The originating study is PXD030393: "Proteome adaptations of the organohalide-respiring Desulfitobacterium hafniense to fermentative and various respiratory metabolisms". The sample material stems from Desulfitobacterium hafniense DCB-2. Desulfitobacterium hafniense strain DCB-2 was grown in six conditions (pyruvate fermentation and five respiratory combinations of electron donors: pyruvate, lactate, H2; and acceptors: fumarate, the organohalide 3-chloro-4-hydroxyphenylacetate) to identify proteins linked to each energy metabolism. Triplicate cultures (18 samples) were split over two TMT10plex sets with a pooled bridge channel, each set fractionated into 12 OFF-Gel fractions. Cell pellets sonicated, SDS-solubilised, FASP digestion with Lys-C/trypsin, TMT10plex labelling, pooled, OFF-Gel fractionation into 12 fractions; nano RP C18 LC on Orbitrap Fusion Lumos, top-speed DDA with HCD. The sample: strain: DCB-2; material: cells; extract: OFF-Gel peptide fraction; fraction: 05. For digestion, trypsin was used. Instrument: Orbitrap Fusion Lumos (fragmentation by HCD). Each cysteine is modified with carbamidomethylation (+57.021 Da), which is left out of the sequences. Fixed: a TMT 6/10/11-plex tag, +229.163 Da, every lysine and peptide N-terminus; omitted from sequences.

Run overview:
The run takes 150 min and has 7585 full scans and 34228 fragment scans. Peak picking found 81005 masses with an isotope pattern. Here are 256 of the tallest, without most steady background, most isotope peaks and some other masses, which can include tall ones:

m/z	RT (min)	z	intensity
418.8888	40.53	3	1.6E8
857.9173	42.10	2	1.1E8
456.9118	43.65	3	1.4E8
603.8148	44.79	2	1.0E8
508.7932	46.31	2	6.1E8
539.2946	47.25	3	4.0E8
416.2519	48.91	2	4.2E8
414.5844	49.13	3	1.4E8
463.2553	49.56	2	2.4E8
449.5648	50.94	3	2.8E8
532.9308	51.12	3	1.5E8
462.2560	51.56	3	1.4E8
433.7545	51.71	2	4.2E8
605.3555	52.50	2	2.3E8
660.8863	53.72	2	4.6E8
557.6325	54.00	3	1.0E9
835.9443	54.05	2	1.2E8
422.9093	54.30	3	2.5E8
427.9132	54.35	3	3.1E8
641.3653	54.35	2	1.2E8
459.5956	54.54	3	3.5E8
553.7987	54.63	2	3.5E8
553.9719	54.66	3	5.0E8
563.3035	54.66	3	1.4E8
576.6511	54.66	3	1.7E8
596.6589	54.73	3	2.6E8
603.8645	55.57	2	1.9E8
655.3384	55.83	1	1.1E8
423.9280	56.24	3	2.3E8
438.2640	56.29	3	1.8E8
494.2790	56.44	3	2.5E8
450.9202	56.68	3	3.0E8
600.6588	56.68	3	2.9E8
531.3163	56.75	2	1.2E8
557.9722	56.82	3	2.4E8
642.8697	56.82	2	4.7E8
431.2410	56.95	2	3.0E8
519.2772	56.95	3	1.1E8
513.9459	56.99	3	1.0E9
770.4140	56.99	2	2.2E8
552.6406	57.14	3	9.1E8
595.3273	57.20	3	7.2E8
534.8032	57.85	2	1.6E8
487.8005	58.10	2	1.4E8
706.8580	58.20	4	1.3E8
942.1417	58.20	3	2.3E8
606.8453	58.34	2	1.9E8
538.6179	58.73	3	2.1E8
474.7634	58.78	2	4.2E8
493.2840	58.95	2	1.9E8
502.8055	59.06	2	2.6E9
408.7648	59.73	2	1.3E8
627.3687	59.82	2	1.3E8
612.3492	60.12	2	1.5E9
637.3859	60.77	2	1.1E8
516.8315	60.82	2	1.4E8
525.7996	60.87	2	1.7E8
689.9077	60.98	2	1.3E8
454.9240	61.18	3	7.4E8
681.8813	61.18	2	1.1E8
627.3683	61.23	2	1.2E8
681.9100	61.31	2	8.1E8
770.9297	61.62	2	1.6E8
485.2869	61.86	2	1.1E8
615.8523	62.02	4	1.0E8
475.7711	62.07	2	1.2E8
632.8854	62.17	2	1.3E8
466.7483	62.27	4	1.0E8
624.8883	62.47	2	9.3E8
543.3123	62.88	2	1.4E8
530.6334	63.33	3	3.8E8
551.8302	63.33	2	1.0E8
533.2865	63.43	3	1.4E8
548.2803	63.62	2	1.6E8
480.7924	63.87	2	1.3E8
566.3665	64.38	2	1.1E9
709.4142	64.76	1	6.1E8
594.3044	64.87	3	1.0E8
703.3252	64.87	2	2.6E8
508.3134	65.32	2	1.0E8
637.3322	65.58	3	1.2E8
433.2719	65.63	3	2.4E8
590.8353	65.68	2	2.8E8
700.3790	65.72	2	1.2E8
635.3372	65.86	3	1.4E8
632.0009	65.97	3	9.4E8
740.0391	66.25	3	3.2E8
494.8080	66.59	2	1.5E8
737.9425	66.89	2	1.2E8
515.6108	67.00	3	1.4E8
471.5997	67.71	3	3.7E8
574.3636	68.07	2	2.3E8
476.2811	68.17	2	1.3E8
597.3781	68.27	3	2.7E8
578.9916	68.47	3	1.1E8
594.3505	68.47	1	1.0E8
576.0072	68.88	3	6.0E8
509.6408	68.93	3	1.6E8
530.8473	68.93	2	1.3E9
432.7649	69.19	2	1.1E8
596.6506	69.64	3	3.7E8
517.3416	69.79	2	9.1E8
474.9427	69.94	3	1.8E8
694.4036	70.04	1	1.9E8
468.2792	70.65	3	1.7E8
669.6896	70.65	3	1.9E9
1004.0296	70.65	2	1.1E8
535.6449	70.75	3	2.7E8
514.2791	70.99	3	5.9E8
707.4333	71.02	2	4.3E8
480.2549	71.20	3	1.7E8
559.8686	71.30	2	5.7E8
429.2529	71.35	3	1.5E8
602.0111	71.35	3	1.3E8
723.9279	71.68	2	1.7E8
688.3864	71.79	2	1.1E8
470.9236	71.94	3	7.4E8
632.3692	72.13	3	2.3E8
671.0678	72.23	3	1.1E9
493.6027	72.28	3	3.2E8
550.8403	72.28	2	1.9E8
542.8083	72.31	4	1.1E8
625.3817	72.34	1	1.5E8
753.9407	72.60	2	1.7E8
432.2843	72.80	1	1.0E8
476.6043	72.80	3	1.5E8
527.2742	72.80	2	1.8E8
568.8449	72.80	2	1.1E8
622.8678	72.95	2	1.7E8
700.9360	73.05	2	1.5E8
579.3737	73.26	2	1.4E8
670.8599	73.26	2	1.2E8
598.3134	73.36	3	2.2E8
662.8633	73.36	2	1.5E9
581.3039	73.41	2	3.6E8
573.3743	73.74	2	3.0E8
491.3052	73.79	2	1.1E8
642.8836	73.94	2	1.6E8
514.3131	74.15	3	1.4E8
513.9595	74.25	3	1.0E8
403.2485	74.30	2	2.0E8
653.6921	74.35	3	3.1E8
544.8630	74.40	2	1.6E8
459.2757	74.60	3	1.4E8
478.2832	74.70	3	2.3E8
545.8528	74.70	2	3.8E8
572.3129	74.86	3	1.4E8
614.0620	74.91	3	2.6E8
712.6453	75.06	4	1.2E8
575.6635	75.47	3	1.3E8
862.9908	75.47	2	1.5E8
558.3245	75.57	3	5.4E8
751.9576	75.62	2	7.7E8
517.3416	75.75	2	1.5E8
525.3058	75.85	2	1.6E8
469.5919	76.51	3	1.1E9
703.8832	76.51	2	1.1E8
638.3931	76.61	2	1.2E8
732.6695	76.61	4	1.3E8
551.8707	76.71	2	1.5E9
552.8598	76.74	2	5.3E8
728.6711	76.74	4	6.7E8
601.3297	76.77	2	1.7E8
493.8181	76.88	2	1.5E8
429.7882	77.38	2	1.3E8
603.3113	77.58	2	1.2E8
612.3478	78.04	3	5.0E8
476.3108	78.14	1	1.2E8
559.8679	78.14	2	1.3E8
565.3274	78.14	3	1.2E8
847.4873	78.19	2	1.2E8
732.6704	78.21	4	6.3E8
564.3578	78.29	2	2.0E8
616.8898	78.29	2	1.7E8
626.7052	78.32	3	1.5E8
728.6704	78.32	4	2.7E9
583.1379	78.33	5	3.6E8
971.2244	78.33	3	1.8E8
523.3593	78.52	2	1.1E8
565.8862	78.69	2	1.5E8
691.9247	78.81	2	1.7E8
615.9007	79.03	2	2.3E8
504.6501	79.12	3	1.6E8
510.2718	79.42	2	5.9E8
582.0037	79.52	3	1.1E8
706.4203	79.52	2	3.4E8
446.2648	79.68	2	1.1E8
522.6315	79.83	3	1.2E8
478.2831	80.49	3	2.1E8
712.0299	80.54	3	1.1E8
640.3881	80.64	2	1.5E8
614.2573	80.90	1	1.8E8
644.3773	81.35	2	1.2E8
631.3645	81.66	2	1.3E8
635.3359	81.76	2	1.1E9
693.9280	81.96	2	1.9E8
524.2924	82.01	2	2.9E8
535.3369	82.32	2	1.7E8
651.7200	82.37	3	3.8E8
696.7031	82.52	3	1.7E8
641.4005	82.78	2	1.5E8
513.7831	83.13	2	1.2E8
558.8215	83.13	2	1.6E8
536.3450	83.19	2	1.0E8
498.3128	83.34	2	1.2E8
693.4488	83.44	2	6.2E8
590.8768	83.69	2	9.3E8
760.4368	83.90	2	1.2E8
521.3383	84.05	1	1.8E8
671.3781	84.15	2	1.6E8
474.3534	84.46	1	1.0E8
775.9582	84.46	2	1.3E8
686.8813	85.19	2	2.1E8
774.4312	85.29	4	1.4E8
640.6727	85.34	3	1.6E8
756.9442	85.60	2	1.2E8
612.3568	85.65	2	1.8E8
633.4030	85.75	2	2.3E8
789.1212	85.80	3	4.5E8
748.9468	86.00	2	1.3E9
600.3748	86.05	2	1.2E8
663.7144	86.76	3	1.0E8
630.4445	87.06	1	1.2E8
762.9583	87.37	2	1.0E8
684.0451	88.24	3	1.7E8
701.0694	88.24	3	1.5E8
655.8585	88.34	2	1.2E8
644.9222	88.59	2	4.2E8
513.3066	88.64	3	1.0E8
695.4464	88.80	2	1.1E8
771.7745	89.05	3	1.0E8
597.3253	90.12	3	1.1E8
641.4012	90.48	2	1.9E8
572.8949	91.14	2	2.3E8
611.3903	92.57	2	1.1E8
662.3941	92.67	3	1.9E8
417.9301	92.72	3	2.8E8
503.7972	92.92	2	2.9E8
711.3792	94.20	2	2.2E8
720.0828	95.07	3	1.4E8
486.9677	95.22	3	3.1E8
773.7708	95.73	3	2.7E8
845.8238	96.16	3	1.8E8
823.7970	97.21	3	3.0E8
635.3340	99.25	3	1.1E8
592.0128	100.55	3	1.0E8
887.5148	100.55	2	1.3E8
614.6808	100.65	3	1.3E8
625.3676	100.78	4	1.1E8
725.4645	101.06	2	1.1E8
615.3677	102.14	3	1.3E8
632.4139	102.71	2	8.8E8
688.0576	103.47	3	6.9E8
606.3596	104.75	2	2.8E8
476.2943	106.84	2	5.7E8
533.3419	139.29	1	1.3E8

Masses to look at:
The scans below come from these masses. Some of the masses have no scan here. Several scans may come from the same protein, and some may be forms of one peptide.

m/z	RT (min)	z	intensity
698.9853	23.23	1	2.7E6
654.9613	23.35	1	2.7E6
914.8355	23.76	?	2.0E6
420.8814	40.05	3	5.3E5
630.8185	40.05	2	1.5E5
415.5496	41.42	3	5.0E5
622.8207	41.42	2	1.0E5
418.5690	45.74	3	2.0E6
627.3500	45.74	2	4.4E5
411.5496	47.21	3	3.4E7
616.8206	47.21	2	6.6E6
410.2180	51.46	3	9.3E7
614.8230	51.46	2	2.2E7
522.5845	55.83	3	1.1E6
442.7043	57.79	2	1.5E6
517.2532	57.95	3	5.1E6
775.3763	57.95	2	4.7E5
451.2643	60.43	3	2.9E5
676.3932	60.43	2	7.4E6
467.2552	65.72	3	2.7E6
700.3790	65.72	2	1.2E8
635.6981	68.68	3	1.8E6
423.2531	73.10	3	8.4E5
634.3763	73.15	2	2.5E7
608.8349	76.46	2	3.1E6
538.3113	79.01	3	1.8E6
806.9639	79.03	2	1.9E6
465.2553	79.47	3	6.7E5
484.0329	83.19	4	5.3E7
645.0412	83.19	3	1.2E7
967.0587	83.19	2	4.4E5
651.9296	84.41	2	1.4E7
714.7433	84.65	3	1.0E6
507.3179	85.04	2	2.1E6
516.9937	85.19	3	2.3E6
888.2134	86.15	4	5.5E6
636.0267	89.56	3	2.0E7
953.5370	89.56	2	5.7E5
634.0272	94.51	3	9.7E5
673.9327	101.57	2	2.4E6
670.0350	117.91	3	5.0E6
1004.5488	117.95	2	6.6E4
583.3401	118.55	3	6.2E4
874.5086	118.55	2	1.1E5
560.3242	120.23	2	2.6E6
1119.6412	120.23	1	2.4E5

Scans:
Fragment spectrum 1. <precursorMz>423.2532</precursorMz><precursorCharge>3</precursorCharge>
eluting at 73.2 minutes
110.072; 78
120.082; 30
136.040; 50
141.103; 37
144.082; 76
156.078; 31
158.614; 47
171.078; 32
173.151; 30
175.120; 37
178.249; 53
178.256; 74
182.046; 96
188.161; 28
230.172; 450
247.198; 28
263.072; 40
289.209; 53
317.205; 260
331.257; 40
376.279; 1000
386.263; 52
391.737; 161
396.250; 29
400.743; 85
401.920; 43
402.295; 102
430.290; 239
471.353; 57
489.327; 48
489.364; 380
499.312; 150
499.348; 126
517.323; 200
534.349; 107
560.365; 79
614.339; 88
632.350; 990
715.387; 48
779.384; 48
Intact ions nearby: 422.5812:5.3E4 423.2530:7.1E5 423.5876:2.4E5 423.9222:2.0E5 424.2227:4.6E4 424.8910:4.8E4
Candidates, best first:
#1 SLSDM(ox)LK	high, 99%
Ions assigned:
230.17: whole tag
263.07: int(DM(ox))
289.21: a1
317.21: b1
376.28: y1
401.92: prec-CH4SO(3+)
402.30: a2
430.29: b2
471.35: y2-H2O
489.33: a3
489.36: y2
499.31: b3-H2O
517.32: b3
614.34: b4-H2O
632.35: b4
715.39: b5-CH4SO
779.38: b5

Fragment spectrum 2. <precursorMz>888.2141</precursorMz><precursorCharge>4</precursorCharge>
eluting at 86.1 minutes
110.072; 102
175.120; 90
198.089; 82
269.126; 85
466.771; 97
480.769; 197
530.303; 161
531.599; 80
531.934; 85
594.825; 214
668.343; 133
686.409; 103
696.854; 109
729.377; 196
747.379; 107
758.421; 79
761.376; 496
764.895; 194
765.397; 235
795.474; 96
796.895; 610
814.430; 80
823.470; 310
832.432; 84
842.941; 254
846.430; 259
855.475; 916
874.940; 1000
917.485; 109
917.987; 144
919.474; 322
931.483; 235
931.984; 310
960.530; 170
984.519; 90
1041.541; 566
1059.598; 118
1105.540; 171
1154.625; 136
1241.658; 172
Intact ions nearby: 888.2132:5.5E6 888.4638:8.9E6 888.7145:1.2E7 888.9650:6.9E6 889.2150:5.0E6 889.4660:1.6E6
Candidates, best first:
#1 NLATGHHVEM(ox)GEAVGIIAAQSIGEPGTQLTM(ox)R	high, 99%
Ions assigned:
110.07: immonium H
175.12: y1
480.77: b7(2+)
530.30: b8(2+)
531.60: b13(3+)
531.93: b13(3+) isotope
594.83: b9(2+)
668.34: b10(2+)
686.41: b5
696.85: b11(2+)
758.42: y7-CH4SO
761.38: b12(2+)
765.40: y6
795.47: a6
796.90: b13(2+)
823.47: b6
846.43: b14(2+)
855.48: y8-CH4SO
874.94: b15(2+)
919.47: y8
931.48: b16(2+)
931.98: b16(2+) isotope
960.53: b7
984.52: y9-CH4SO
1041.54: y10-CH4SO
1059.60: b8
1105.54: y10
1154.63: y11-CH4SO
1241.66: y12-CH4SO

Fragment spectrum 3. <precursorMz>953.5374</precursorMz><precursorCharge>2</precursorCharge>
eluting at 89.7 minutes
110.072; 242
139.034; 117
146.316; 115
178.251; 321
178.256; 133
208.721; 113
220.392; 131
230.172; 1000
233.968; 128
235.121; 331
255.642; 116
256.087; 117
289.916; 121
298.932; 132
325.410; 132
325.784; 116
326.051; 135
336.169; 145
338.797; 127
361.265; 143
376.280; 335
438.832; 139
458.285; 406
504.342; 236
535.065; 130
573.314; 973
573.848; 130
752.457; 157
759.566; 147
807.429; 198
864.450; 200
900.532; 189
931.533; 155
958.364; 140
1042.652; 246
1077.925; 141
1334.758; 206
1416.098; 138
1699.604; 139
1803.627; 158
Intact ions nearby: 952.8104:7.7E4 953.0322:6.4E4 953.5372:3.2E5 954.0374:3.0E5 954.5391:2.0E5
Candidates, best first:
#1 LDDPHTVFFTQK	high, 99%
Ions assigned:
110.07: immonium H
230.17: whole tag
336.17: int(PHT)
376.28: y1
458.29: b2
504.34: y2
573.31: b3
752.46: y4
807.43: b5

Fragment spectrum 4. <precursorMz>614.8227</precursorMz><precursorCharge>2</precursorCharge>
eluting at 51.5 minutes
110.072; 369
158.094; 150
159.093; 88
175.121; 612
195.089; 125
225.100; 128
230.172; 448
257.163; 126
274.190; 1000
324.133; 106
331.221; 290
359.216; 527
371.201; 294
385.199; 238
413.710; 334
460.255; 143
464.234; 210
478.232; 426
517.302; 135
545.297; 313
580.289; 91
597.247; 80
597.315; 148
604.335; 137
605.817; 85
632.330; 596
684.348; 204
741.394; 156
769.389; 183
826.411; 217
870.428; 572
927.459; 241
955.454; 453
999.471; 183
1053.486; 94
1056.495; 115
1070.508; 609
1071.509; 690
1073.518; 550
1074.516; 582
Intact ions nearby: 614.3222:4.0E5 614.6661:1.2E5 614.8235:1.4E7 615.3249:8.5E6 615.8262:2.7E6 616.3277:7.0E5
Candidates, best first:
#1 EWSHGEVR	high, 99%
Ions assigned:
110.07: immonium H
158.09: y1-NH3
159.09: immonium W
175.12: y1
195.09: int(HG)
225.10: int(SH)
230.17: whole tag
257.16: y2-NH3
274.19: y2
324.13: int(HGE)
331.22: a1
359.22: b1
385.20: b4(2+)
413.71: b5(2+)
460.26: y4
478.23: b6(2+)
517.30: a2
545.30: b2
580.29: y5-NH3
597.32: y5
604.34: a3
605.82: prec-H2O(2+)
632.33: b3
684.35: y6
741.39: a4
769.39: b4
826.41: b5
870.43: y7
927.46: a6
955.45: b6

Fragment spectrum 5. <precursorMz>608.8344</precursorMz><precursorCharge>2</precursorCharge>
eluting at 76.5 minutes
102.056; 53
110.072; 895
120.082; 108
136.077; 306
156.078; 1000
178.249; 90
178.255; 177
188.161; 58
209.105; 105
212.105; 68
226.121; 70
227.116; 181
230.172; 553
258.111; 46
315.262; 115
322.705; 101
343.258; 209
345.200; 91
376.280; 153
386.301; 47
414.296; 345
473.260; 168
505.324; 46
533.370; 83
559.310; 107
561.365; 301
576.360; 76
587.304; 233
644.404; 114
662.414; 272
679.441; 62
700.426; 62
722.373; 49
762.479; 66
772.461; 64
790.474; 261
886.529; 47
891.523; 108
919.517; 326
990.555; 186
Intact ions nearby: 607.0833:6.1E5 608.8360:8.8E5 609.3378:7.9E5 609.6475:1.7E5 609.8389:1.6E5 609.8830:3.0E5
Candidates, best first:
#1 LAFTQEAAH	high, 99%
Ions assigned:
102.06: immonium E
110.07: immonium H
120.08: immonium F
156.08: y1
209.11: y2-H2O
227.12: y2
230.17: whole tag
258.11: int(QE)
315.26: a1
343.26: b1
386.30: a2
414.30: b2
533.37: a3
561.37: b3
644.40: b4-H2O
662.41: b4
762.48: a5
772.46: b5-H2O
790.47: b5
891.52: a6
919.52: b6
990.56: b7

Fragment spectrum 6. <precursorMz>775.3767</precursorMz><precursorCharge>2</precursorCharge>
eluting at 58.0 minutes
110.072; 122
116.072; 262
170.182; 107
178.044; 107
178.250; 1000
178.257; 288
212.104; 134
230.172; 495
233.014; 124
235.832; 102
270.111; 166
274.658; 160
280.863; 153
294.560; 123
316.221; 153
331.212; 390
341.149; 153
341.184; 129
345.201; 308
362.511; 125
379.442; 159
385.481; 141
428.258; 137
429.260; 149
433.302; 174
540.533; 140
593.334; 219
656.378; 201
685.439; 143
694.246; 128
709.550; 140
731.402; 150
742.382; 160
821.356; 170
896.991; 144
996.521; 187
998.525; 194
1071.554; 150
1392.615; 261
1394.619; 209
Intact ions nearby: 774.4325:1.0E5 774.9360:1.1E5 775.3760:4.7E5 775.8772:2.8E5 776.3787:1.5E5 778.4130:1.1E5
Candidates, best first:
#1 DWECHCGK	fairly high, 90%
Ions assigned:
110.07: immonium H
230.17: whole tag
345.20: b1
433.30: y2
593.33: y3

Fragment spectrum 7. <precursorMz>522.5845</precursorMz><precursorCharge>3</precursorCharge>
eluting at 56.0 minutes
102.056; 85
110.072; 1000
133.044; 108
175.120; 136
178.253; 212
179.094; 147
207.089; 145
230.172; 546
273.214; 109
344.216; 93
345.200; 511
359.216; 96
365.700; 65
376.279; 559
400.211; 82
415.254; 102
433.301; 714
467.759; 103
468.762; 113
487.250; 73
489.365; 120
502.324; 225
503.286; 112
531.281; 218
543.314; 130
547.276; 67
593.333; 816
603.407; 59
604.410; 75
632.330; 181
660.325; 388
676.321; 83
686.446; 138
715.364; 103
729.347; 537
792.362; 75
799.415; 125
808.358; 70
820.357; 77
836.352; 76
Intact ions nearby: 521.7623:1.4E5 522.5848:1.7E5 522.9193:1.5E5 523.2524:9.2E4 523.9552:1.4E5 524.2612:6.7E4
Relative to scan 6, this peptide measures about 15.99 Da heavier. The peaks in common include that scan's b1, y2 and y3.
Candidates, best first:
#1 DW(ox)ECHCGK	low, 50%
#2 DWECH(ox)CGK	very low, 20%
Ions assigned for the leading candidate:
102.06: immonium E
110.07: immonium H
133.04: immonium C(cam)
230.17: whole tag
345.20: b1
365.70: y4(2+)
376.28: y1
433.30: y2
547.28: b2
593.33: y3
676.32: b3
808.36: a4
836.35: b4

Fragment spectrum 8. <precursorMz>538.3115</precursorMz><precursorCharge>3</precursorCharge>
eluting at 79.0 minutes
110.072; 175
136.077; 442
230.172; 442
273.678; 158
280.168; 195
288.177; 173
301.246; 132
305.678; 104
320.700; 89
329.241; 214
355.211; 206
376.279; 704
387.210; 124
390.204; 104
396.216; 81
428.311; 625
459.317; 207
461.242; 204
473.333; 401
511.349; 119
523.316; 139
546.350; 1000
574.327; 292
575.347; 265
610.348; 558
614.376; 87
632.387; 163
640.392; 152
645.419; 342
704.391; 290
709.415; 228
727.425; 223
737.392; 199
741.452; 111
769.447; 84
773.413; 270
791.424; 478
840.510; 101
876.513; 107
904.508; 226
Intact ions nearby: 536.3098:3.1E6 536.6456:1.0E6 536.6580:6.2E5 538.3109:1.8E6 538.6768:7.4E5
Candidates, best first:
#1 VVM(ox)ESLVSM(ox)K	high, 99%
Ions assigned:
230.17: whole tag
273.68: y3-CH4SO(2+)
301.25: a1
305.68: y3(2+)
329.24: b1
355.21: y4(2+)
376.28: y1
428.31: b2
459.32: y2-CH4SO
511.35: b3-CH4SO
523.32: y2
546.35: y3-CH4SO
575.35: b3
610.35: y3
640.39: b4-CH4SO
645.42: y4-CH4SO
704.39: b4
709.42: y4
727.43: b5-CH4SO
773.41: b5-H2O
791.42: b5
840.51: b6-CH4SO
876.51: a6
904.51: b6

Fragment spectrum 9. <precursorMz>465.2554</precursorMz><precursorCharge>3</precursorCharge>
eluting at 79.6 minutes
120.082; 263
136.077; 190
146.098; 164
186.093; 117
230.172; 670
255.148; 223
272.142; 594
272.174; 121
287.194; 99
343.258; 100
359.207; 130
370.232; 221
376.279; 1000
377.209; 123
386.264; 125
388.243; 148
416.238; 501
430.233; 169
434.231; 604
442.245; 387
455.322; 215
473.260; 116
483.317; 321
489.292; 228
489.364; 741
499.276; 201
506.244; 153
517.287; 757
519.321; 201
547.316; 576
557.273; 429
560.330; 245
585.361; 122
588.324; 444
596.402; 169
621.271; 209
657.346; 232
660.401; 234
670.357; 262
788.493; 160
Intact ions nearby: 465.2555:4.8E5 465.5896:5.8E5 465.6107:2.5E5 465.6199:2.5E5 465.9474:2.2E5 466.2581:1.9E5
Candidates, best first:
#1 M(ox)GLLLDM(ox)SPR	high, 99%
Ions assigned:
230.17: whole tag
255.15: y2-NH3
272.17: y2
359.21: y3
370.23: b2-CH4SO
377.21: b1
434.23: b2
442.25: y4-CH4SO
483.32: b3-CH4SO
506.24: y4
519.32: a3
547.32: b3
557.27: y5-CH4SO
596.40: b4-CH4SO
621.27: y5
660.40: b4
670.36: y6-CH4SO

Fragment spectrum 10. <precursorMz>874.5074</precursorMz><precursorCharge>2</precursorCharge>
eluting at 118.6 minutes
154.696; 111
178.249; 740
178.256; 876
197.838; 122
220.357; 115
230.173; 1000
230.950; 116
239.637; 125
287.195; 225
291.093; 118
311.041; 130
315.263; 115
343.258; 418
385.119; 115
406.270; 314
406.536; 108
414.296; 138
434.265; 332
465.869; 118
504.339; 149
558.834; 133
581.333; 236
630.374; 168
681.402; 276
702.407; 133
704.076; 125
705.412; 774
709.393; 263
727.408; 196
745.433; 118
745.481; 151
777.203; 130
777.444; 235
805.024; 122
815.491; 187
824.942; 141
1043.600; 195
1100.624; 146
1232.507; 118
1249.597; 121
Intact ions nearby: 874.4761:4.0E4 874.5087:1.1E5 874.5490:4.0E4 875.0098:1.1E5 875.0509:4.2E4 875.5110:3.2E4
Candidates, best first:
#1 LASNSLLDGLVFGGR	fairly high, 90%
Ions assigned:
230.17: whole tag
315.26: a1
343.26: b1
414.30: b2
702.41: b5
705.41: y7
815.49: b6
1043.60: b8
1100.62: b9

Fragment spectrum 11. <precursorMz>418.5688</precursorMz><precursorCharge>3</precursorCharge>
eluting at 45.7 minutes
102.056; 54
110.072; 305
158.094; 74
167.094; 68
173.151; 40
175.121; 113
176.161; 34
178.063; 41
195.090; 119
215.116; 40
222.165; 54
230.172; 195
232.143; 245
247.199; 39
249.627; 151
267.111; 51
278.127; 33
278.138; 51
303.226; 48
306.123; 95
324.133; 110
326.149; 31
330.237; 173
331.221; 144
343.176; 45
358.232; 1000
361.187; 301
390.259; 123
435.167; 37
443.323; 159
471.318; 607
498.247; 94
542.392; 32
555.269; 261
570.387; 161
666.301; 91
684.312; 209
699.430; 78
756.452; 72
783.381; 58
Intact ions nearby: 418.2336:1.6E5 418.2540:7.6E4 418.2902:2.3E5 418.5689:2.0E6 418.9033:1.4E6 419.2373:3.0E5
Candidates, best first:
#1 QIVEGHEGR	high, 99%
Ions assigned:
102.06: immonium E
110.07: immonium H
158.09: y1-NH3
167.09: int(GH-CO)
175.12: y1
195.09: int(GH)
215.12: y2-NH3
230.17: whole tag
232.14: y2
249.63: y4(2+)
267.11: int(HE)
278.14: y5(2+)
306.12: int(EGH-H2O)
324.13: int(EGH)
330.24: a1
343.18: y3-H2O
358.23: b1
361.19: y3
443.32: a2
471.32: b2
498.25: y4
542.39: a3
555.27: y5
570.39: b3
666.30: y6-H2O
684.31: y6
699.43: b4
756.45: b5
783.38: y7

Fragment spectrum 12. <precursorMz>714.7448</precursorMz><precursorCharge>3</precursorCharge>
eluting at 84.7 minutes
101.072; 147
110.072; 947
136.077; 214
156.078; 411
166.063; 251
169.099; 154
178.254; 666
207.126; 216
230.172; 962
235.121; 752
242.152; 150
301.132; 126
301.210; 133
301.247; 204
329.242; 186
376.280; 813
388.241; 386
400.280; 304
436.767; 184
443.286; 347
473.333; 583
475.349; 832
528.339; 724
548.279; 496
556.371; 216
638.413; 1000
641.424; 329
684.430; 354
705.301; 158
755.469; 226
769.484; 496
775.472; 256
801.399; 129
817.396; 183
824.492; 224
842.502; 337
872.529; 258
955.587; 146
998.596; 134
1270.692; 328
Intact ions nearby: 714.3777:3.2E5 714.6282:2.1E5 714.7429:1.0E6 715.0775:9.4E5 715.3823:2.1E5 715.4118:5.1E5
Candidates, best first:
#1 VNIQASLAEDPHYVK	high, 99%
Ions assigned:
101.07: immonium Q
110.07: immonium H
136.08: immonium Y
207.13: int(PH-CO)
230.17: whole tag
235.12: int(PH)
242.15: int(IQ)
301.13: int(HY)
301.25: a1
329.24: b1
376.28: y1
388.24: y4(2+)
436.77: y5(2+)
443.29: b2
475.35: y2
556.37: b3
638.41: y3
684.43: b4
755.47: b5
775.47: y4
824.49: b6-H2O
842.50: b6
872.53: y5
955.59: b7
1270.69: b10

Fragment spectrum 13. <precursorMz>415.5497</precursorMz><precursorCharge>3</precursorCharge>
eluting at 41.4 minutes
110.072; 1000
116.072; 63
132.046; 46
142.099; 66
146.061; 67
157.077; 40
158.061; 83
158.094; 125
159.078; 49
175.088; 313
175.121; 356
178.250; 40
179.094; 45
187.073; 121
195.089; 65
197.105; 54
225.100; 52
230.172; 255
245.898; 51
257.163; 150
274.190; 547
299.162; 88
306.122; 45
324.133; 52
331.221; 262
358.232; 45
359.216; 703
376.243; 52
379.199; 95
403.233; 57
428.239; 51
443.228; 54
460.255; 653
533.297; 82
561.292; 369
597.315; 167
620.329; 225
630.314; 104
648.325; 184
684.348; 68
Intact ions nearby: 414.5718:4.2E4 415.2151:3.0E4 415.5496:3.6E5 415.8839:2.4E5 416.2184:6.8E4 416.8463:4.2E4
Against scan 4, the neutral mass is about 16.00 Da heavier. Recurring here: that scan's b1, y1, y2, y4, y5 and y6. Moved by the same mass: scan 4's b2 to 561.29, b3 to 648.33.
Candidates, best first:
#1 EW(ox)SHGEVR	fairly high, 90%
Ions assigned:
110.07: immonium H
158.09: y1-NH3
159.08: int(GE-CO)
175.12: y1
187.07: int(GE)
195.09: int(HG)
197.11: int(SH-CO)
225.10: int(SH)
230.17: whole tag
257.16: y2-NH3
274.19: y2
299.16: y5(2+)
306.12: int(HGE-H2O)
324.13: int(HGE)
331.22: a1
359.22: b1
403.23: y3
443.23: y4-NH3
460.26: y4
533.30: a2
561.29: b2
597.32: y5
620.33: a3
630.31: b3-H2O
648.33: b3
684.35: y6

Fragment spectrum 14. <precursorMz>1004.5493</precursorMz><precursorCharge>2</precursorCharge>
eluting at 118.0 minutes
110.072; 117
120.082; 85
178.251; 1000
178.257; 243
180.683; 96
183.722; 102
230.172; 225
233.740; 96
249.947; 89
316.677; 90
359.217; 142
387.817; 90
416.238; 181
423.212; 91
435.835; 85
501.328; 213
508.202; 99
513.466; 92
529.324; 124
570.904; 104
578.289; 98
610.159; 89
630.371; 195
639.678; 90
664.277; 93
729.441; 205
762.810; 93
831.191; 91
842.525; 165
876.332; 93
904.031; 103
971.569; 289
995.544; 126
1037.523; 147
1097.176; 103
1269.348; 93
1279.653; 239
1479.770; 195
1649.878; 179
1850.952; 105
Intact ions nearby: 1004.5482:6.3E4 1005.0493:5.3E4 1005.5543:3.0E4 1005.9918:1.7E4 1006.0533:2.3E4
Candidates, best first:
#1 EGLTVLEYFISSHGAR	fairly high, 90%
Ions assigned:
110.07: immonium H
120.08: immonium F
230.17: whole tag
359.22: b1
416.24: b2
423.21: y4-NH3
501.33: a3
529.32: b3
630.37: b4
729.44: b5
842.53: b6
971.57: b7
995.54: prec-H2O(2+)
1037.52: y9
1279.65: y11
1479.77: y13
1649.88: y15

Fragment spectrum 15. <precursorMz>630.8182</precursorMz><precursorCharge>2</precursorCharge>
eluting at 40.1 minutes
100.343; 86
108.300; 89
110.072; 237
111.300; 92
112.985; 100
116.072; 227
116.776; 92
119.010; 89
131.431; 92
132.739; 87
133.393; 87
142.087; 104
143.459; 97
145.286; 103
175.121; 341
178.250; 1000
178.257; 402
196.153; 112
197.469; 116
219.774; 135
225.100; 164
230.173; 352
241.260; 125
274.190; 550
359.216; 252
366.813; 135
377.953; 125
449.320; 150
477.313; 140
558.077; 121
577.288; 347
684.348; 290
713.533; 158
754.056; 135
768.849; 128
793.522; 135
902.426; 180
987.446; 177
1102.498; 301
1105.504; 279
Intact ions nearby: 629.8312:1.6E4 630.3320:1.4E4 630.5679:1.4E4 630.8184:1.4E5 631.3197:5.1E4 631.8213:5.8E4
Against scan 4, this peptide measures about 31.99 Da heavier. Recurring here: that scan's b1, y1, y2 and y6. Moved by the same mass: that scan's b2 to 577.29, b6 to 987.45, y7 to 902.43.
Candidates, best first:
#1 EW(diox)SHGEVR	fairly high, 90%
Ions assigned:
110.07: immonium H
175.12: y1
230.17: whole tag
274.19: y2
359.22: b1
577.29: b2
684.35: y6
902.43: y7
987.45: b6

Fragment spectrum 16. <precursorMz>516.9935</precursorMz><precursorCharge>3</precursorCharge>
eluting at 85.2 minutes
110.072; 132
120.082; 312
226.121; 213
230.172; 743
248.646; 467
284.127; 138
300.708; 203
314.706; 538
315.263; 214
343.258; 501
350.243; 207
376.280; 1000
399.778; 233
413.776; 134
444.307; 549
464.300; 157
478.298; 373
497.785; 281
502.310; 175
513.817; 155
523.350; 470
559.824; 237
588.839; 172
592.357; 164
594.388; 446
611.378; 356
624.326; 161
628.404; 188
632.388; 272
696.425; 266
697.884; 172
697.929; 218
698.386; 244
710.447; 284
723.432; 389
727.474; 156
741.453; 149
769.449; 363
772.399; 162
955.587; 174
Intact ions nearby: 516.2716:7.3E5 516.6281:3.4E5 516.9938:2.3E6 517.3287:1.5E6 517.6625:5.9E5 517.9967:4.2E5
Candidates, best first:
#1 RLEVVEAFK	high, 99%
Ions assigned:
120.08: immonium F
230.17: whole tag
314.71: b3(2+)
376.28: y1
413.78: b5(2+)
478.30: b6(2+)
513.82: b7(2+)
523.35: y2
594.39: y3
611.38: b3-NH3
628.40: b3
710.45: b4-NH3
723.43: y4
727.47: b4
955.59: b6

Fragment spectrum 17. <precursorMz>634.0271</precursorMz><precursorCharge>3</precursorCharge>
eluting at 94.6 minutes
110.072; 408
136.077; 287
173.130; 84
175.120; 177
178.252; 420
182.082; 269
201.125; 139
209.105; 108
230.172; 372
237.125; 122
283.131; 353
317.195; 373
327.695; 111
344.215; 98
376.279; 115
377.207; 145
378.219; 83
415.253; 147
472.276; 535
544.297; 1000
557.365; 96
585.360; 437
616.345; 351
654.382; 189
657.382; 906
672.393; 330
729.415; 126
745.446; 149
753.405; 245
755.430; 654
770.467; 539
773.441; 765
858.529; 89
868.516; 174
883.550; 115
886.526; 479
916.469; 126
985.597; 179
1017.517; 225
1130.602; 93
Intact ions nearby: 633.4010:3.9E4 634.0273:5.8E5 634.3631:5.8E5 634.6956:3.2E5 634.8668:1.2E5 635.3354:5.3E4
Candidates, best first:
#1 AGADLIITYHALDAAR	high, 99%
Ions assigned:
110.07: immonium H
136.08: immonium Y
175.12: y1
209.11: int(HA)
230.17: whole tag
317.20: y3
377.21: y7(2+)
544.30: b4
616.35: y6
657.38: b5
753.41: y7
770.47: b6
883.55: b7
916.47: y8
1017.52: y9
1130.60: y10

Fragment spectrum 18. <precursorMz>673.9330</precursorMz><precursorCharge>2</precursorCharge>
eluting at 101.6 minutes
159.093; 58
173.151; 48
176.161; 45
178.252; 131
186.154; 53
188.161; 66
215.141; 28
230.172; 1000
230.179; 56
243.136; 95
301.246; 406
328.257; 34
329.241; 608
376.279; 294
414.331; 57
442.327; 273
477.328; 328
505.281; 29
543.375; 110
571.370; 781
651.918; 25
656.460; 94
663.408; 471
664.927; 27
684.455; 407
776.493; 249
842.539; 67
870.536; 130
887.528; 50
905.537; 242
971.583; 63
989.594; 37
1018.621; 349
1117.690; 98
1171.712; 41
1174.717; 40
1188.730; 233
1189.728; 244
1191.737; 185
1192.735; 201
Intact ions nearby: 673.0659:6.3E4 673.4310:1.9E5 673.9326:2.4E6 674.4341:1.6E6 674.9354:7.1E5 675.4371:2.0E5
Candidates, best first:
#1 VIEIWTK	high, 99%
Ions assigned:
159.09: immonium W
215.14: int(IE-CO)
230.17: whole tag
243.14: int(IE)
301.25: a1
329.24: b1
376.28: y1
414.33: a2
442.33: b2
477.33: y2
543.38: a3
571.37: b3
656.46: a4
663.41: y3
664.93: prec-H2O(2+)
684.46: b4
776.49: y4
842.54: a5
870.54: b5
887.53: y5-H2O
905.54: y5
971.58: b6
1018.62: y6

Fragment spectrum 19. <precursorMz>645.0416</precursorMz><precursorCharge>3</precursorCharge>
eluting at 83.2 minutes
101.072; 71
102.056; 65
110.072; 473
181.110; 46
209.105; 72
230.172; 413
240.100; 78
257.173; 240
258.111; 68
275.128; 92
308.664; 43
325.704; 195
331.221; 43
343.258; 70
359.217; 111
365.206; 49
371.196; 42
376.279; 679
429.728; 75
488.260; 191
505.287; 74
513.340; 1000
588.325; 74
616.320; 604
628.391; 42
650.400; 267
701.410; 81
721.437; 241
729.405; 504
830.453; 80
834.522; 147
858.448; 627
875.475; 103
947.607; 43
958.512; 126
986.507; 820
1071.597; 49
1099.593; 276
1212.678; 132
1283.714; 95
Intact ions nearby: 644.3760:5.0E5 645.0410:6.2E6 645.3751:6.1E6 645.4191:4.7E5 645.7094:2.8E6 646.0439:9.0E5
Candidates, best first:
#1 EEQLEQILAHHK	high, 99%
Ions assigned:
101.07: immonium Q
102.06: immonium E
110.07: immonium H
181.11: int(AH-CO)
209.11: int(AH)
230.17: whole tag
240.10: int(EQ-H2O)
257.17: y2(2+)
258.11: int(EQ)
275.13: int(HH)
325.70: y3(2+)
331.22: a1
359.22: b1
371.20: int(EQL)
376.28: y1
488.26: b2
513.34: y2
588.33: a3
616.32: b3
650.40: y3
701.41: a4
721.44: y4
729.41: b4
830.45: a5
834.52: y5
858.45: b5
947.61: y6
958.51: a6
986.51: b6
1071.60: a7
1099.59: b7
1212.68: b8
1283.71: b9

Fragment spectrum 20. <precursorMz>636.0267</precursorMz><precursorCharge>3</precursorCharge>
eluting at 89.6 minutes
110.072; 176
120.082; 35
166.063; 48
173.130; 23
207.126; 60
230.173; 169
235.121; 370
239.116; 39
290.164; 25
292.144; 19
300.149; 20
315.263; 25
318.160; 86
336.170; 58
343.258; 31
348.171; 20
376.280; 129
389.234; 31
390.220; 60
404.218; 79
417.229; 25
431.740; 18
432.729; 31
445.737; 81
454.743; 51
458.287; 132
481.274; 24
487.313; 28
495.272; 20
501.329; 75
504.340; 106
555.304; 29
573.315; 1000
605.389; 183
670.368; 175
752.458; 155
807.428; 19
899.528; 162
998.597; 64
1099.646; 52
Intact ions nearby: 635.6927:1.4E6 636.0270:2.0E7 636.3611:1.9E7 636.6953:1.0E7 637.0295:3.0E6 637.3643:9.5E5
The same neutral mass as scan 3, in a different charge state and at about the same time. The peaks in common include scan 3's b2, b3, b5, y1, y2 and y4.
Candidates, best first:
#1 LDDPHTVFFTQK	high, 99%
Ions assigned:
110.07: immonium H
120.08: immonium F
207.13: int(PH-CO)
230.17: whole tag
235.12: int(PH)
239.12: int(HT)
315.26: a1
318.16: int(PHT-H2O)
336.17: int(PHT)
343.26: b1
376.28: y1
404.22: b5(2+)
445.74: b6-H2O(2+)
454.74: b6(2+)
458.29: b2
487.31: y2-NH3
495.27: b7-H2O(2+)
504.34: y2
555.30: b3-H2O
573.32: b3
605.39: y3
670.37: b4
752.46: y4
807.43: b5
899.53: y5
998.60: y6
1099.65: y7

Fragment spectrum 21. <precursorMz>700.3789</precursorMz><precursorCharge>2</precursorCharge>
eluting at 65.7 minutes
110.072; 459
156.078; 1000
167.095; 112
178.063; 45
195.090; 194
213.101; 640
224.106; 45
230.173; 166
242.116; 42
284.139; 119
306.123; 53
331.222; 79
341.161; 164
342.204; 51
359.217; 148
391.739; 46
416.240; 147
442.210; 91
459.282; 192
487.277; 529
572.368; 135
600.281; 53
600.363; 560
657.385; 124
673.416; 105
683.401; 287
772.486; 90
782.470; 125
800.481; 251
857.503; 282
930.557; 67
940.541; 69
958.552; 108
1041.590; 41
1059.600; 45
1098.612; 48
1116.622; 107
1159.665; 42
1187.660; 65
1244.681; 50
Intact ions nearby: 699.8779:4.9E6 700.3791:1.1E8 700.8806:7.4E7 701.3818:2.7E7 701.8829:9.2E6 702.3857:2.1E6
Candidates, best first:
#1 EGALTVGTTGAGH	high, 99%
Ions assigned:
110.07: immonium H
156.08: y1
195.09: y2-H2O
213.10: y2
230.17: whole tag
284.14: y3
331.22: a1
341.16: y4
359.22: b1
416.24: b2
442.21: y5
459.28: a3
487.28: b3
572.37: a4
600.28: y7
600.36: b4
683.40: b5-H2O
772.49: a6
782.47: b6-H2O
800.48: b6
857.50: b7
930.56: a8
940.54: b8-H2O
958.55: b8
1041.59: b9-H2O
1059.60: b9
1098.61: b10-H2O
1116.62: b10
1159.67: a11
1187.66: b11
1244.68: b12

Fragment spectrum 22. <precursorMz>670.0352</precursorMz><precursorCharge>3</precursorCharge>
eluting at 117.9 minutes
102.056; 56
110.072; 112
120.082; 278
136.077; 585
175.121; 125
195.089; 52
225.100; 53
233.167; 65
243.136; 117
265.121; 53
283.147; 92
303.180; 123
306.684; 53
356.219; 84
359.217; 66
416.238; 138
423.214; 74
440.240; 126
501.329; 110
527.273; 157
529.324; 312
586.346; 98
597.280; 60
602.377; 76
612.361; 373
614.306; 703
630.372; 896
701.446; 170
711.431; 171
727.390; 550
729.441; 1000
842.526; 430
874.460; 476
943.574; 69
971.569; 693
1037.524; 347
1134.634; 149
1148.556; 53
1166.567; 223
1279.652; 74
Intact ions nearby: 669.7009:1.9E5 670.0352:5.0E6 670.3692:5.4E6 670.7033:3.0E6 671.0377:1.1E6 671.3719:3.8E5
The same neutral mass as scan 14, at another charge and at about the same time. The peaks in common include that scan's b2, b3, b4, b5, b6, b7, y9 and y11.
Candidates, best first:
#1 EGLTVLEYFISSHGAR	high, 99%
Ions assigned:
102.06: immonium E
110.07: immonium H
120.08: immonium F
136.08: immonium Y
175.12: y1
195.09: int(HG)
225.10: int(SH)
243.14: int(LE)
303.18: y3
359.22: b1
416.24: b2
423.21: y4-NH3
440.24: y4
501.33: a3
527.27: y5
529.32: b3
597.28: y6-NH3
602.38: a4
612.36: b4-H2O
614.31: y6
630.37: b4
701.45: a5
711.43: b5-H2O
727.39: y7
729.44: b5
842.53: b6
874.46: y8
943.57: a7
971.57: b7
1037.52: y9
1134.63: b8
1148.56: y10-H2O
1166.57: y10
1279.65: y11

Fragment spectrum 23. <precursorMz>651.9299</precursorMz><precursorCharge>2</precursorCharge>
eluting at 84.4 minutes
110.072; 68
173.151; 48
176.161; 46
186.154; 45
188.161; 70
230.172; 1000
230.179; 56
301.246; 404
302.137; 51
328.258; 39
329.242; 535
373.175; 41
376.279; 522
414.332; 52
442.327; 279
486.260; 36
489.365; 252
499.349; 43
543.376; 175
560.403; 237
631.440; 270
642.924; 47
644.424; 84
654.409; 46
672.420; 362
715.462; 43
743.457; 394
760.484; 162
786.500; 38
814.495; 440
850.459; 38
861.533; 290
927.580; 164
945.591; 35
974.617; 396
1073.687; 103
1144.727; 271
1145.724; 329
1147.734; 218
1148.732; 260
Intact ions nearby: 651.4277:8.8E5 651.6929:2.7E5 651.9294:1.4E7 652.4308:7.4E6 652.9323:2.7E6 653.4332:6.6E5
Candidates, best first:
#1 VLTEAAIK	high, 99%
Ions assigned:
230.17: whole tag
301.25: a1
302.14: int(TEA)
329.24: b1
373.18: int(TEAA)
376.28: y1
414.33: a2
442.33: b2
489.37: y2
543.38: b3
560.40: y3
631.44: y4
642.92: prec-H2O(2+)
644.42: a4
654.41: b4-H2O
672.42: b4
715.46: a5
743.46: b5
760.48: y5
786.50: a6
814.50: b6
861.53: y6
927.58: b7
974.62: y7

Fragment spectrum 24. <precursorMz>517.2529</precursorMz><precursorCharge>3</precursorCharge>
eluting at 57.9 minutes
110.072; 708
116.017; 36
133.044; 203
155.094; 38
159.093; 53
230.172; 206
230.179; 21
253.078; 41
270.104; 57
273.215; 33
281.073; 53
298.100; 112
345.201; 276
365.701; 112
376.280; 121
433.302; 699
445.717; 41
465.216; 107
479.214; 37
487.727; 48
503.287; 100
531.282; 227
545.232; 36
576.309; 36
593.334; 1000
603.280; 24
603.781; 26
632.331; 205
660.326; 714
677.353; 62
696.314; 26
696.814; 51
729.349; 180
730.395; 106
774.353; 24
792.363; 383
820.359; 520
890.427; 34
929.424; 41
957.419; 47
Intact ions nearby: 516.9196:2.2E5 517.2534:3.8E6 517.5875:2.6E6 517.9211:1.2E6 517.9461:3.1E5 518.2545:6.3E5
The same neutral mass as scan 6, at another charge and at about the same time. The peaks in common include scan 6's b1, y2 and y3.
Candidates, best first:
#1 DWECHCGK	high, 99%
Ions assigned:
110.07: immonium H
133.04: immonium C(cam)
159.09: immonium W
230.17: whole tag
270.10: int(CH-CO)
298.10: int(CH)
345.20: b1
365.70: y4(2+)
376.28: y1
433.30: y2
445.72: y5(2+)
479.21: b5(2+)
503.29: a2
531.28: b2
576.31: y3-NH3
593.33: y3
603.28: y7(2+)
603.78: y7(2+) isotope
632.33: a3
660.33: b3
730.40: y4
792.36: a4
820.36: b4
890.43: y5
929.42: a5
957.42: b5

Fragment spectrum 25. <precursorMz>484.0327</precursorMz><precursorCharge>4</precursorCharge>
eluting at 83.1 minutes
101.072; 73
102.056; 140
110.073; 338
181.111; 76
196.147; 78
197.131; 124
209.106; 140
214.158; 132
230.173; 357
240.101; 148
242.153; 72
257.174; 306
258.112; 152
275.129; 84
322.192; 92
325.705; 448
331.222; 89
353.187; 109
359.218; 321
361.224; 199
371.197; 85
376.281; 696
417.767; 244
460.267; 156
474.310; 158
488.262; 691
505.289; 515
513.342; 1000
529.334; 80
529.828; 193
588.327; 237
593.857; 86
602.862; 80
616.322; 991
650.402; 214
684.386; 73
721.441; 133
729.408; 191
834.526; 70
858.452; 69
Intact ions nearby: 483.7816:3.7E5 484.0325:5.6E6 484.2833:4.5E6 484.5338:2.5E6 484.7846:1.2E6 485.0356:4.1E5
The same neutral mass as scan 19, in a different charge state and at about the same time. Recurring here: scan 19's b5, y1, y2, y2(2+), y3, y3(2+), y4 and y5.
Candidates, best first:
#1 EEQLEQILAHHK	high, 99%
Ions assigned:
101.07: immonium Q
102.06: immonium E
110.07: immonium H
181.11: int(AH-CO)
209.11: int(AH)
214.16: int(QL-CO)
230.17: whole tag
240.10: int(EQ-H2O)
242.15: int(QL)
257.17: y2(2+)
258.11: int(EQ)
275.13: int(HH)
322.19: int(LAH)
325.71: y3(2+)
331.22: a1
353.19: int(EQL-H2O)
359.22: b1
361.22: y4(2+)
371.20: int(EQL)
376.28: y1
417.77: y5(2+)
460.27: a2
474.31: y6(2+)
488.26: b2
513.34: y2
529.83: y7-NH3(2+)
588.33: a3
593.86: y8-H2O(2+)
602.86: y8(2+)
616.32: b3
650.40: y3
721.44: y4
729.41: b4
834.53: y5
858.45: b5

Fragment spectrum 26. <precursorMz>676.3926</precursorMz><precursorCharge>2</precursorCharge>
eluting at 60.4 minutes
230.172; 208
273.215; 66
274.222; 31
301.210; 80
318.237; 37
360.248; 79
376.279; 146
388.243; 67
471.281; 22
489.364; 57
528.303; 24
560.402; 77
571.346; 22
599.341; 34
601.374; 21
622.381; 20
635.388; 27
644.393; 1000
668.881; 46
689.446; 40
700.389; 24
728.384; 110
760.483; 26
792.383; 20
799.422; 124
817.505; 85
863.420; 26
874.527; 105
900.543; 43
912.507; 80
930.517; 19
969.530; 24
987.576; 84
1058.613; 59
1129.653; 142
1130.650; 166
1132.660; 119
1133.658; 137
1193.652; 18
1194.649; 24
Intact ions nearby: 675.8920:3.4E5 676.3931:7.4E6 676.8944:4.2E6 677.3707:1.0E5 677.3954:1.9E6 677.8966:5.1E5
Candidates, best first:
#1 ASM(ox)GAEAIK	high, 99%
Ions assigned:
230.17: whole tag
273.22: a1
301.21: b1
360.25: a2
376.28: y1
388.24: b2
471.28: b3-CH4SO
489.36: y2
528.30: b4-CH4SO
560.40: y3
599.34: b5-CH4SO
644.39: prec-CH4SO(2+)
689.45: y4
728.38: b6-CH4SO
760.48: y5
792.38: b6
799.42: b7-CH4SO
817.51: y6
863.42: b7
900.54: y7-CH4SO
912.51: b8-CH4SO
987.58: y8-CH4SO

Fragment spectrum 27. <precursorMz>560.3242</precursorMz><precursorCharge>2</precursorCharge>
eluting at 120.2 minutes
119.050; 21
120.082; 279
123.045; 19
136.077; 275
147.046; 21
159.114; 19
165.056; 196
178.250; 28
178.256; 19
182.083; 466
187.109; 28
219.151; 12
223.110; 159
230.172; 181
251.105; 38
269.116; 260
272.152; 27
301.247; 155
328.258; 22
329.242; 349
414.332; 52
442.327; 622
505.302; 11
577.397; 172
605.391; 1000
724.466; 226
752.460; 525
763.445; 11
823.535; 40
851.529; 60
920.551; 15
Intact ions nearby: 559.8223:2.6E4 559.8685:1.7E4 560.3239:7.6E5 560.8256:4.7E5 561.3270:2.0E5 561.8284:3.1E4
Candidates, best first:
#1 VLYFVSY	high, 99%
Ions assigned:
120.08: immonium F
136.08: immonium Y
159.11: int(VS-CO)
182.08: y1
187.11: int(VS)
230.17: whole tag
251.11: y2-H2O
269.12: y2
301.25: a1
329.24: b1
414.33: a2
442.33: b2
577.40: a3
605.39: b3
724.47: a4
752.46: b4
823.54: a5
851.53: b5
920.55: b6-H2O

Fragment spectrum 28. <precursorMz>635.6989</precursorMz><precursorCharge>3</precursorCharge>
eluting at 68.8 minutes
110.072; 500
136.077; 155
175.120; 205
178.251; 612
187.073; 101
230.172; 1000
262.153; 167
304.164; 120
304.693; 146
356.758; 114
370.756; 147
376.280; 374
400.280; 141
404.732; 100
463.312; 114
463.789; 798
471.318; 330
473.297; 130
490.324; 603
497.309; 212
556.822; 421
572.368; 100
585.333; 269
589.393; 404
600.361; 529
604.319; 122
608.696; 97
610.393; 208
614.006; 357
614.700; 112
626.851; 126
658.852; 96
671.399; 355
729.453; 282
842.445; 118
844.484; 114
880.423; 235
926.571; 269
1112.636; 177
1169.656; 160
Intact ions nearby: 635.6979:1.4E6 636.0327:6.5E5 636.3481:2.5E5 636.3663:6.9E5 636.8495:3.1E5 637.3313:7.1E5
Candidates, best first:
#1 RQILADADGM(ox)VNK	high, 99%
Ions assigned:
187.07: int(AD)
230.17: whole tag
370.76: b4(2+)
376.28: y1
463.79: b6(2+)
473.30: y2-NH3
490.32: y2
497.31: b2-NH3
556.82: b8(2+)
572.37: y3-NH3
585.33: b9(2+)
589.39: y3
610.39: b3-NH3
658.85: b10(2+)
729.45: y5-CH4SO
844.48: y6-CH4SO
926.57: b6
1112.64: b8
1169.66: b9

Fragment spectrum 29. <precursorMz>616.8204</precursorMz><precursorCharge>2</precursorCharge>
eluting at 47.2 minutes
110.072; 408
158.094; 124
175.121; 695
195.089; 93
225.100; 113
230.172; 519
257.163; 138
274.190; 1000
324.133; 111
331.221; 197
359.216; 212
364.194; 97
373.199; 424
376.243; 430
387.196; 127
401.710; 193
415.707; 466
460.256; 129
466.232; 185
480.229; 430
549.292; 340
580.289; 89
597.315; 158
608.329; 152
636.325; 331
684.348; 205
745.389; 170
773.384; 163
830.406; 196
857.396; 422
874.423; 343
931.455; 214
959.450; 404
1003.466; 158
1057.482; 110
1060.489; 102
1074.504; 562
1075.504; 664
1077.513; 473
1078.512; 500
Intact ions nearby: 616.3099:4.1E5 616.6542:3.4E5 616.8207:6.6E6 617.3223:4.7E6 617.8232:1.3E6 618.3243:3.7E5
Relative to scan 4, this peptide measures about 4.00 Da heavier. Shared peaks include that scan's b1, y1, y2, y4, y5 and y6. Moved by the same mass, divided by the ion's charge: scan 4's b2 to 549.29, b3 to 636.33, b4 to 773.38, b4(2+) to 387.20, b5 to 830.41.
Candidates, best first:
#1 EW(kyn)SHGEVR	fairly high, 90%
Ions assigned:
110.07: immonium H
158.09: y1-NH3
175.12: y1
195.09: int(HG)
225.10: int(SH)
230.17: whole tag
257.16: y2-NH3
274.19: y2
324.13: int(HGE)
331.22: a1
359.22: b1
387.20: b4(2+)
415.71: b5(2+)
460.26: y4
480.23: b6(2+)
549.29: b2
580.29: y5-NH3
597.32: y5
608.33: a3
636.33: b3
684.35: y6
745.39: a4
773.38: b4
830.41: b5
857.40: y7-NH3
874.42: y7
931.46: a6
959.45: b6

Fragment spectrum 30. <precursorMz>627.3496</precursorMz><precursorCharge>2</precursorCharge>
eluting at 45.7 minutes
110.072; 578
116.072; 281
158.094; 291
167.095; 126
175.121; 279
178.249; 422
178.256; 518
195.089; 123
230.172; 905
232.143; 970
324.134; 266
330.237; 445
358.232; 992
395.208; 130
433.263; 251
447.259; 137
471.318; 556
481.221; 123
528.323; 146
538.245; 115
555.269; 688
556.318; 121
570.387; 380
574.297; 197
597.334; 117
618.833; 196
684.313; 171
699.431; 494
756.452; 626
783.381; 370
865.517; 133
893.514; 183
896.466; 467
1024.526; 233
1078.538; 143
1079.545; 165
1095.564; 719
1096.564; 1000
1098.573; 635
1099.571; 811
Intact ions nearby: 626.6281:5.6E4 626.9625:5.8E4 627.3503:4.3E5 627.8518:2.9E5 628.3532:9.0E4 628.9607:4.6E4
Same neutral mass as scan 11, at another charge and at about the same time. Recurring here: scan 11's b3, b4, b5, y1, y2, y5, y6 and y7.
Candidates, best first:
#1 QIVEGHEGR	high, 99%
Ions assigned:
110.07: immonium H
158.09: y1-NH3
167.10: int(GH-CO)
175.12: y1
195.09: int(GH)
230.17: whole tag
232.14: y2
324.13: int(EGH)
330.24: a1
358.23: b1
447.26: b6(2+)
471.32: b2
481.22: y4-NH3
538.25: y5-NH3
555.27: y5
570.39: b3
618.83: prec-NH3(2+)
684.31: y6
699.43: b4
756.45: b5
783.38: y7
865.52: a6
893.51: b6
896.47: y8

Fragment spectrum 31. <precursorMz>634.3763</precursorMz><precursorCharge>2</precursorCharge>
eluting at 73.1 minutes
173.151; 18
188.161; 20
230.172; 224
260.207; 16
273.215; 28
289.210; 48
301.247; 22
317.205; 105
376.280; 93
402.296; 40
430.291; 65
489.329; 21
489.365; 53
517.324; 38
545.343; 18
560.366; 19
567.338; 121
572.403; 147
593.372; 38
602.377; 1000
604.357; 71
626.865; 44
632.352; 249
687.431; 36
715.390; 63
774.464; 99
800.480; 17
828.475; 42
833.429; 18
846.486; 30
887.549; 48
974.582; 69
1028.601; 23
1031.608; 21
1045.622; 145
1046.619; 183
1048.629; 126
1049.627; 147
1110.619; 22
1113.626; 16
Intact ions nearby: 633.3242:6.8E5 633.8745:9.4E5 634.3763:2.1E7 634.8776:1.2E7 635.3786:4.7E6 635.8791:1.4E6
The same neutral mass as scan 1, in a different charge state and at about the same time. The peaks in common include that scan's b1, b2, b3, b4, y1 and y2.
Candidates, best first:
#1 SLSDM(ox)LK	high, 99%
Ions assigned:
230.17: whole tag
289.21: a1
317.21: b1
376.28: y1
402.30: a2
430.29: b2
489.33: a3
489.37: y2
517.32: b3
572.40: y3-CH4SO
602.38: prec-CH4SO(2+)
604.36: a4
632.35: b4
687.43: y4-CH4SO
715.39: b5-CH4SO
774.46: y5-CH4SO
828.48: b6-CH4SO
887.55: y6-CH4SO

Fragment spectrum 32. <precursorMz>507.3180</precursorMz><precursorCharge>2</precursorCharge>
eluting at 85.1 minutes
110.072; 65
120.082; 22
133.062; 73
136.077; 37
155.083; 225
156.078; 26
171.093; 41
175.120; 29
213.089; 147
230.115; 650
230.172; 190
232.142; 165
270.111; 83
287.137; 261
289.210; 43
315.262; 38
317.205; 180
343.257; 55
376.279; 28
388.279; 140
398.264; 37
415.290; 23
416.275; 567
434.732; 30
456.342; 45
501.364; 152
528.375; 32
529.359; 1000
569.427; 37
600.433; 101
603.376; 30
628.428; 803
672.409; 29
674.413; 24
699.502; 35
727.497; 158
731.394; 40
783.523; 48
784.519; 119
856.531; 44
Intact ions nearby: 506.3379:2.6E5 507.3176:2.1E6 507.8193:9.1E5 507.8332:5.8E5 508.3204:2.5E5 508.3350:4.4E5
Candidates, best first:
#1 SVIVVGPN	high, 99%
Ions assigned:
133.06: y1
155.08: int(GP)
213.09: y2-NH3
230.12: y2
230.17: whole tag
270.11: y3-NH3
287.14: y3
289.21: a1
317.21: b1
388.28: a2
398.26: b2-H2O
416.28: b2
501.36: a3
529.36: b3
600.43: a4
628.43: b4
699.50: a5
727.50: b5
784.52: b6

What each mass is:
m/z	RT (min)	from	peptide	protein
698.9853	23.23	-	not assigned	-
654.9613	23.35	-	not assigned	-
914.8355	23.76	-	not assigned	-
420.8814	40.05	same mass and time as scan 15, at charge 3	EW(diox)SHGEVR	rpoC
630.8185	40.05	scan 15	EW(diox)SHGEVR	rpoC
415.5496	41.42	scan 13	EW(ox)SHGEVR	rpoC
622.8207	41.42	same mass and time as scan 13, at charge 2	EW(ox)SHGEVR	rpoC
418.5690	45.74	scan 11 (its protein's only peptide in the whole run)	QIVEGHEGR	histidine kinase (B8FYM0) (rests on one peptide)
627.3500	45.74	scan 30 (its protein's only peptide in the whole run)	QIVEGHEGR	histidine kinase (B8FYM0) (rests on one peptide)
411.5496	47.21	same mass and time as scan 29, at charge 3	EW(kyn)SHGEVR	rpoC
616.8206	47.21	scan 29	EW(kyn)SHGEVR	rpoC
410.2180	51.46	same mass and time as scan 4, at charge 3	EWSHGEVR	rpoC
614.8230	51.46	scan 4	EWSHGEVR	rpoC
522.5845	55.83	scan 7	DW(ox)ECHCGK (uncertain)	rpoC, if the peptide is right
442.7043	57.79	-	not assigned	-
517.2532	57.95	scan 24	DWECHCGK	rpoC
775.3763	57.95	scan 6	DWECHCGK	rpoC
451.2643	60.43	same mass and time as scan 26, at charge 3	ASM(ox)GAEAIK	rpoC
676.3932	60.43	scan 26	ASM(ox)GAEAIK	rpoC
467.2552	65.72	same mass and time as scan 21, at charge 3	EGALTVGTTGAGH	Carboxyl-terminal protease (B8FVN0)
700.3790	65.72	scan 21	EGALTVGTTGAGH	Carboxyl-terminal protease (B8FVN0)
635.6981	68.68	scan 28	RQILADADGM(ox)VNK	rpoC
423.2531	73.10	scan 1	SLSDM(ox)LK	rpoC
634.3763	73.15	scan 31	SLSDM(ox)LK	rpoC
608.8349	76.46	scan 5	LAFTQEAAH	L-aspartate oxidase (B8FZE2)
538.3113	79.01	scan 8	VVM(ox)ESLVSM(ox)K	Delta-aminolevulinic acid dehydratase (B8G2L9)
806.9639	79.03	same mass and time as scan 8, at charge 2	VVM(ox)ESLVSM(ox)K	Delta-aminolevulinic acid dehydratase (B8G2L9)
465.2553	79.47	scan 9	M(ox)GLLLDM(ox)SPR	rpoC
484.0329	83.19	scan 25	EEQLEQILAHHK	NADH dehydrogenase (Ubiquinone) 24 kDa subunit (B8G2D4)
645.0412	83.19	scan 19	EEQLEQILAHHK	NADH dehydrogenase (Ubiquinone) 24 kDa subunit (B8G2D4)
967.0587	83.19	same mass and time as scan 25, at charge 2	EEQLEQILAHHK	NADH dehydrogenase (Ubiquinone) 24 kDa subunit (B8G2D4)
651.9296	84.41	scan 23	VLTEAAIK	rpoC
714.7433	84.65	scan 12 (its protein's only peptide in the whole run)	VNIQASLAEDPHYVK	histidine kinase (B8G0T5) (rests on one peptide)
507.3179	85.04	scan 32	SVIVVGPN	rpoC
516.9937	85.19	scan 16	RLEVVEAFK	rpoC
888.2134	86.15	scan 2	NLATGHHVEM(ox)GEAVGIIAAQSIGEPGTQLTM(ox)R	rpoC
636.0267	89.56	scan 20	LDDPHTVFFTQK	Carboxyl-terminal protease (B8FVN0)
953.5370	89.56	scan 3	LDDPHTVFFTQK	Carboxyl-terminal protease (B8FVN0)
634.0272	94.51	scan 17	AGADLIITYHALDAAR	Delta-aminolevulinic acid dehydratase (B8G2L9)
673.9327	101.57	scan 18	VIEIWTK	a variant or close relative of rpoC
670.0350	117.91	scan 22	EGLTVLEYFISSHGAR	rpoC
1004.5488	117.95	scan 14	EGLTVLEYFISSHGAR	rpoC
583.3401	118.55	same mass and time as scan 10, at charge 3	LASNSLLDGLVFGGR	L-aspartate oxidase (B8FZE2)
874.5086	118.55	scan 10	LASNSLLDGLVFGGR	L-aspartate oxidase (B8FZE2)
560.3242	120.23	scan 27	VLYFVSY	rpoC
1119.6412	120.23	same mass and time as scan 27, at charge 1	VLYFVSY	rpoC

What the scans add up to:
- Scans 1, 2, 4, 6, 9, 13, 14, 15, 16, 18, 22, 23, 24, 26, 27, 28, 29, 31 and 32: 13 peptides of DNA-directed RNA polymerase subunit beta' (rpoC, Q250N9) or of its close relatives. Scan 7 may belong here too.
- Scans 3, 20 and 21: 2 peptides of Carboxyl-terminal protease (Dhaf_4427, B8FVN0). These scans cover residues 76-87 and 542-554 of its 554 residues.
- Scans 5 and 10: 2 peptides of L-aspartate oxidase (Dhaf_0157, B8FZE2). These scans cover residues 120-128 and 382-396 of its 541 residues.
- Scans 8 and 17: 2 peptides of Delta-aminolevulinic acid dehydratase (Dhaf_3351, B8G2L9). These scans cover residues 293-302 and 304-319 of its 326 residues.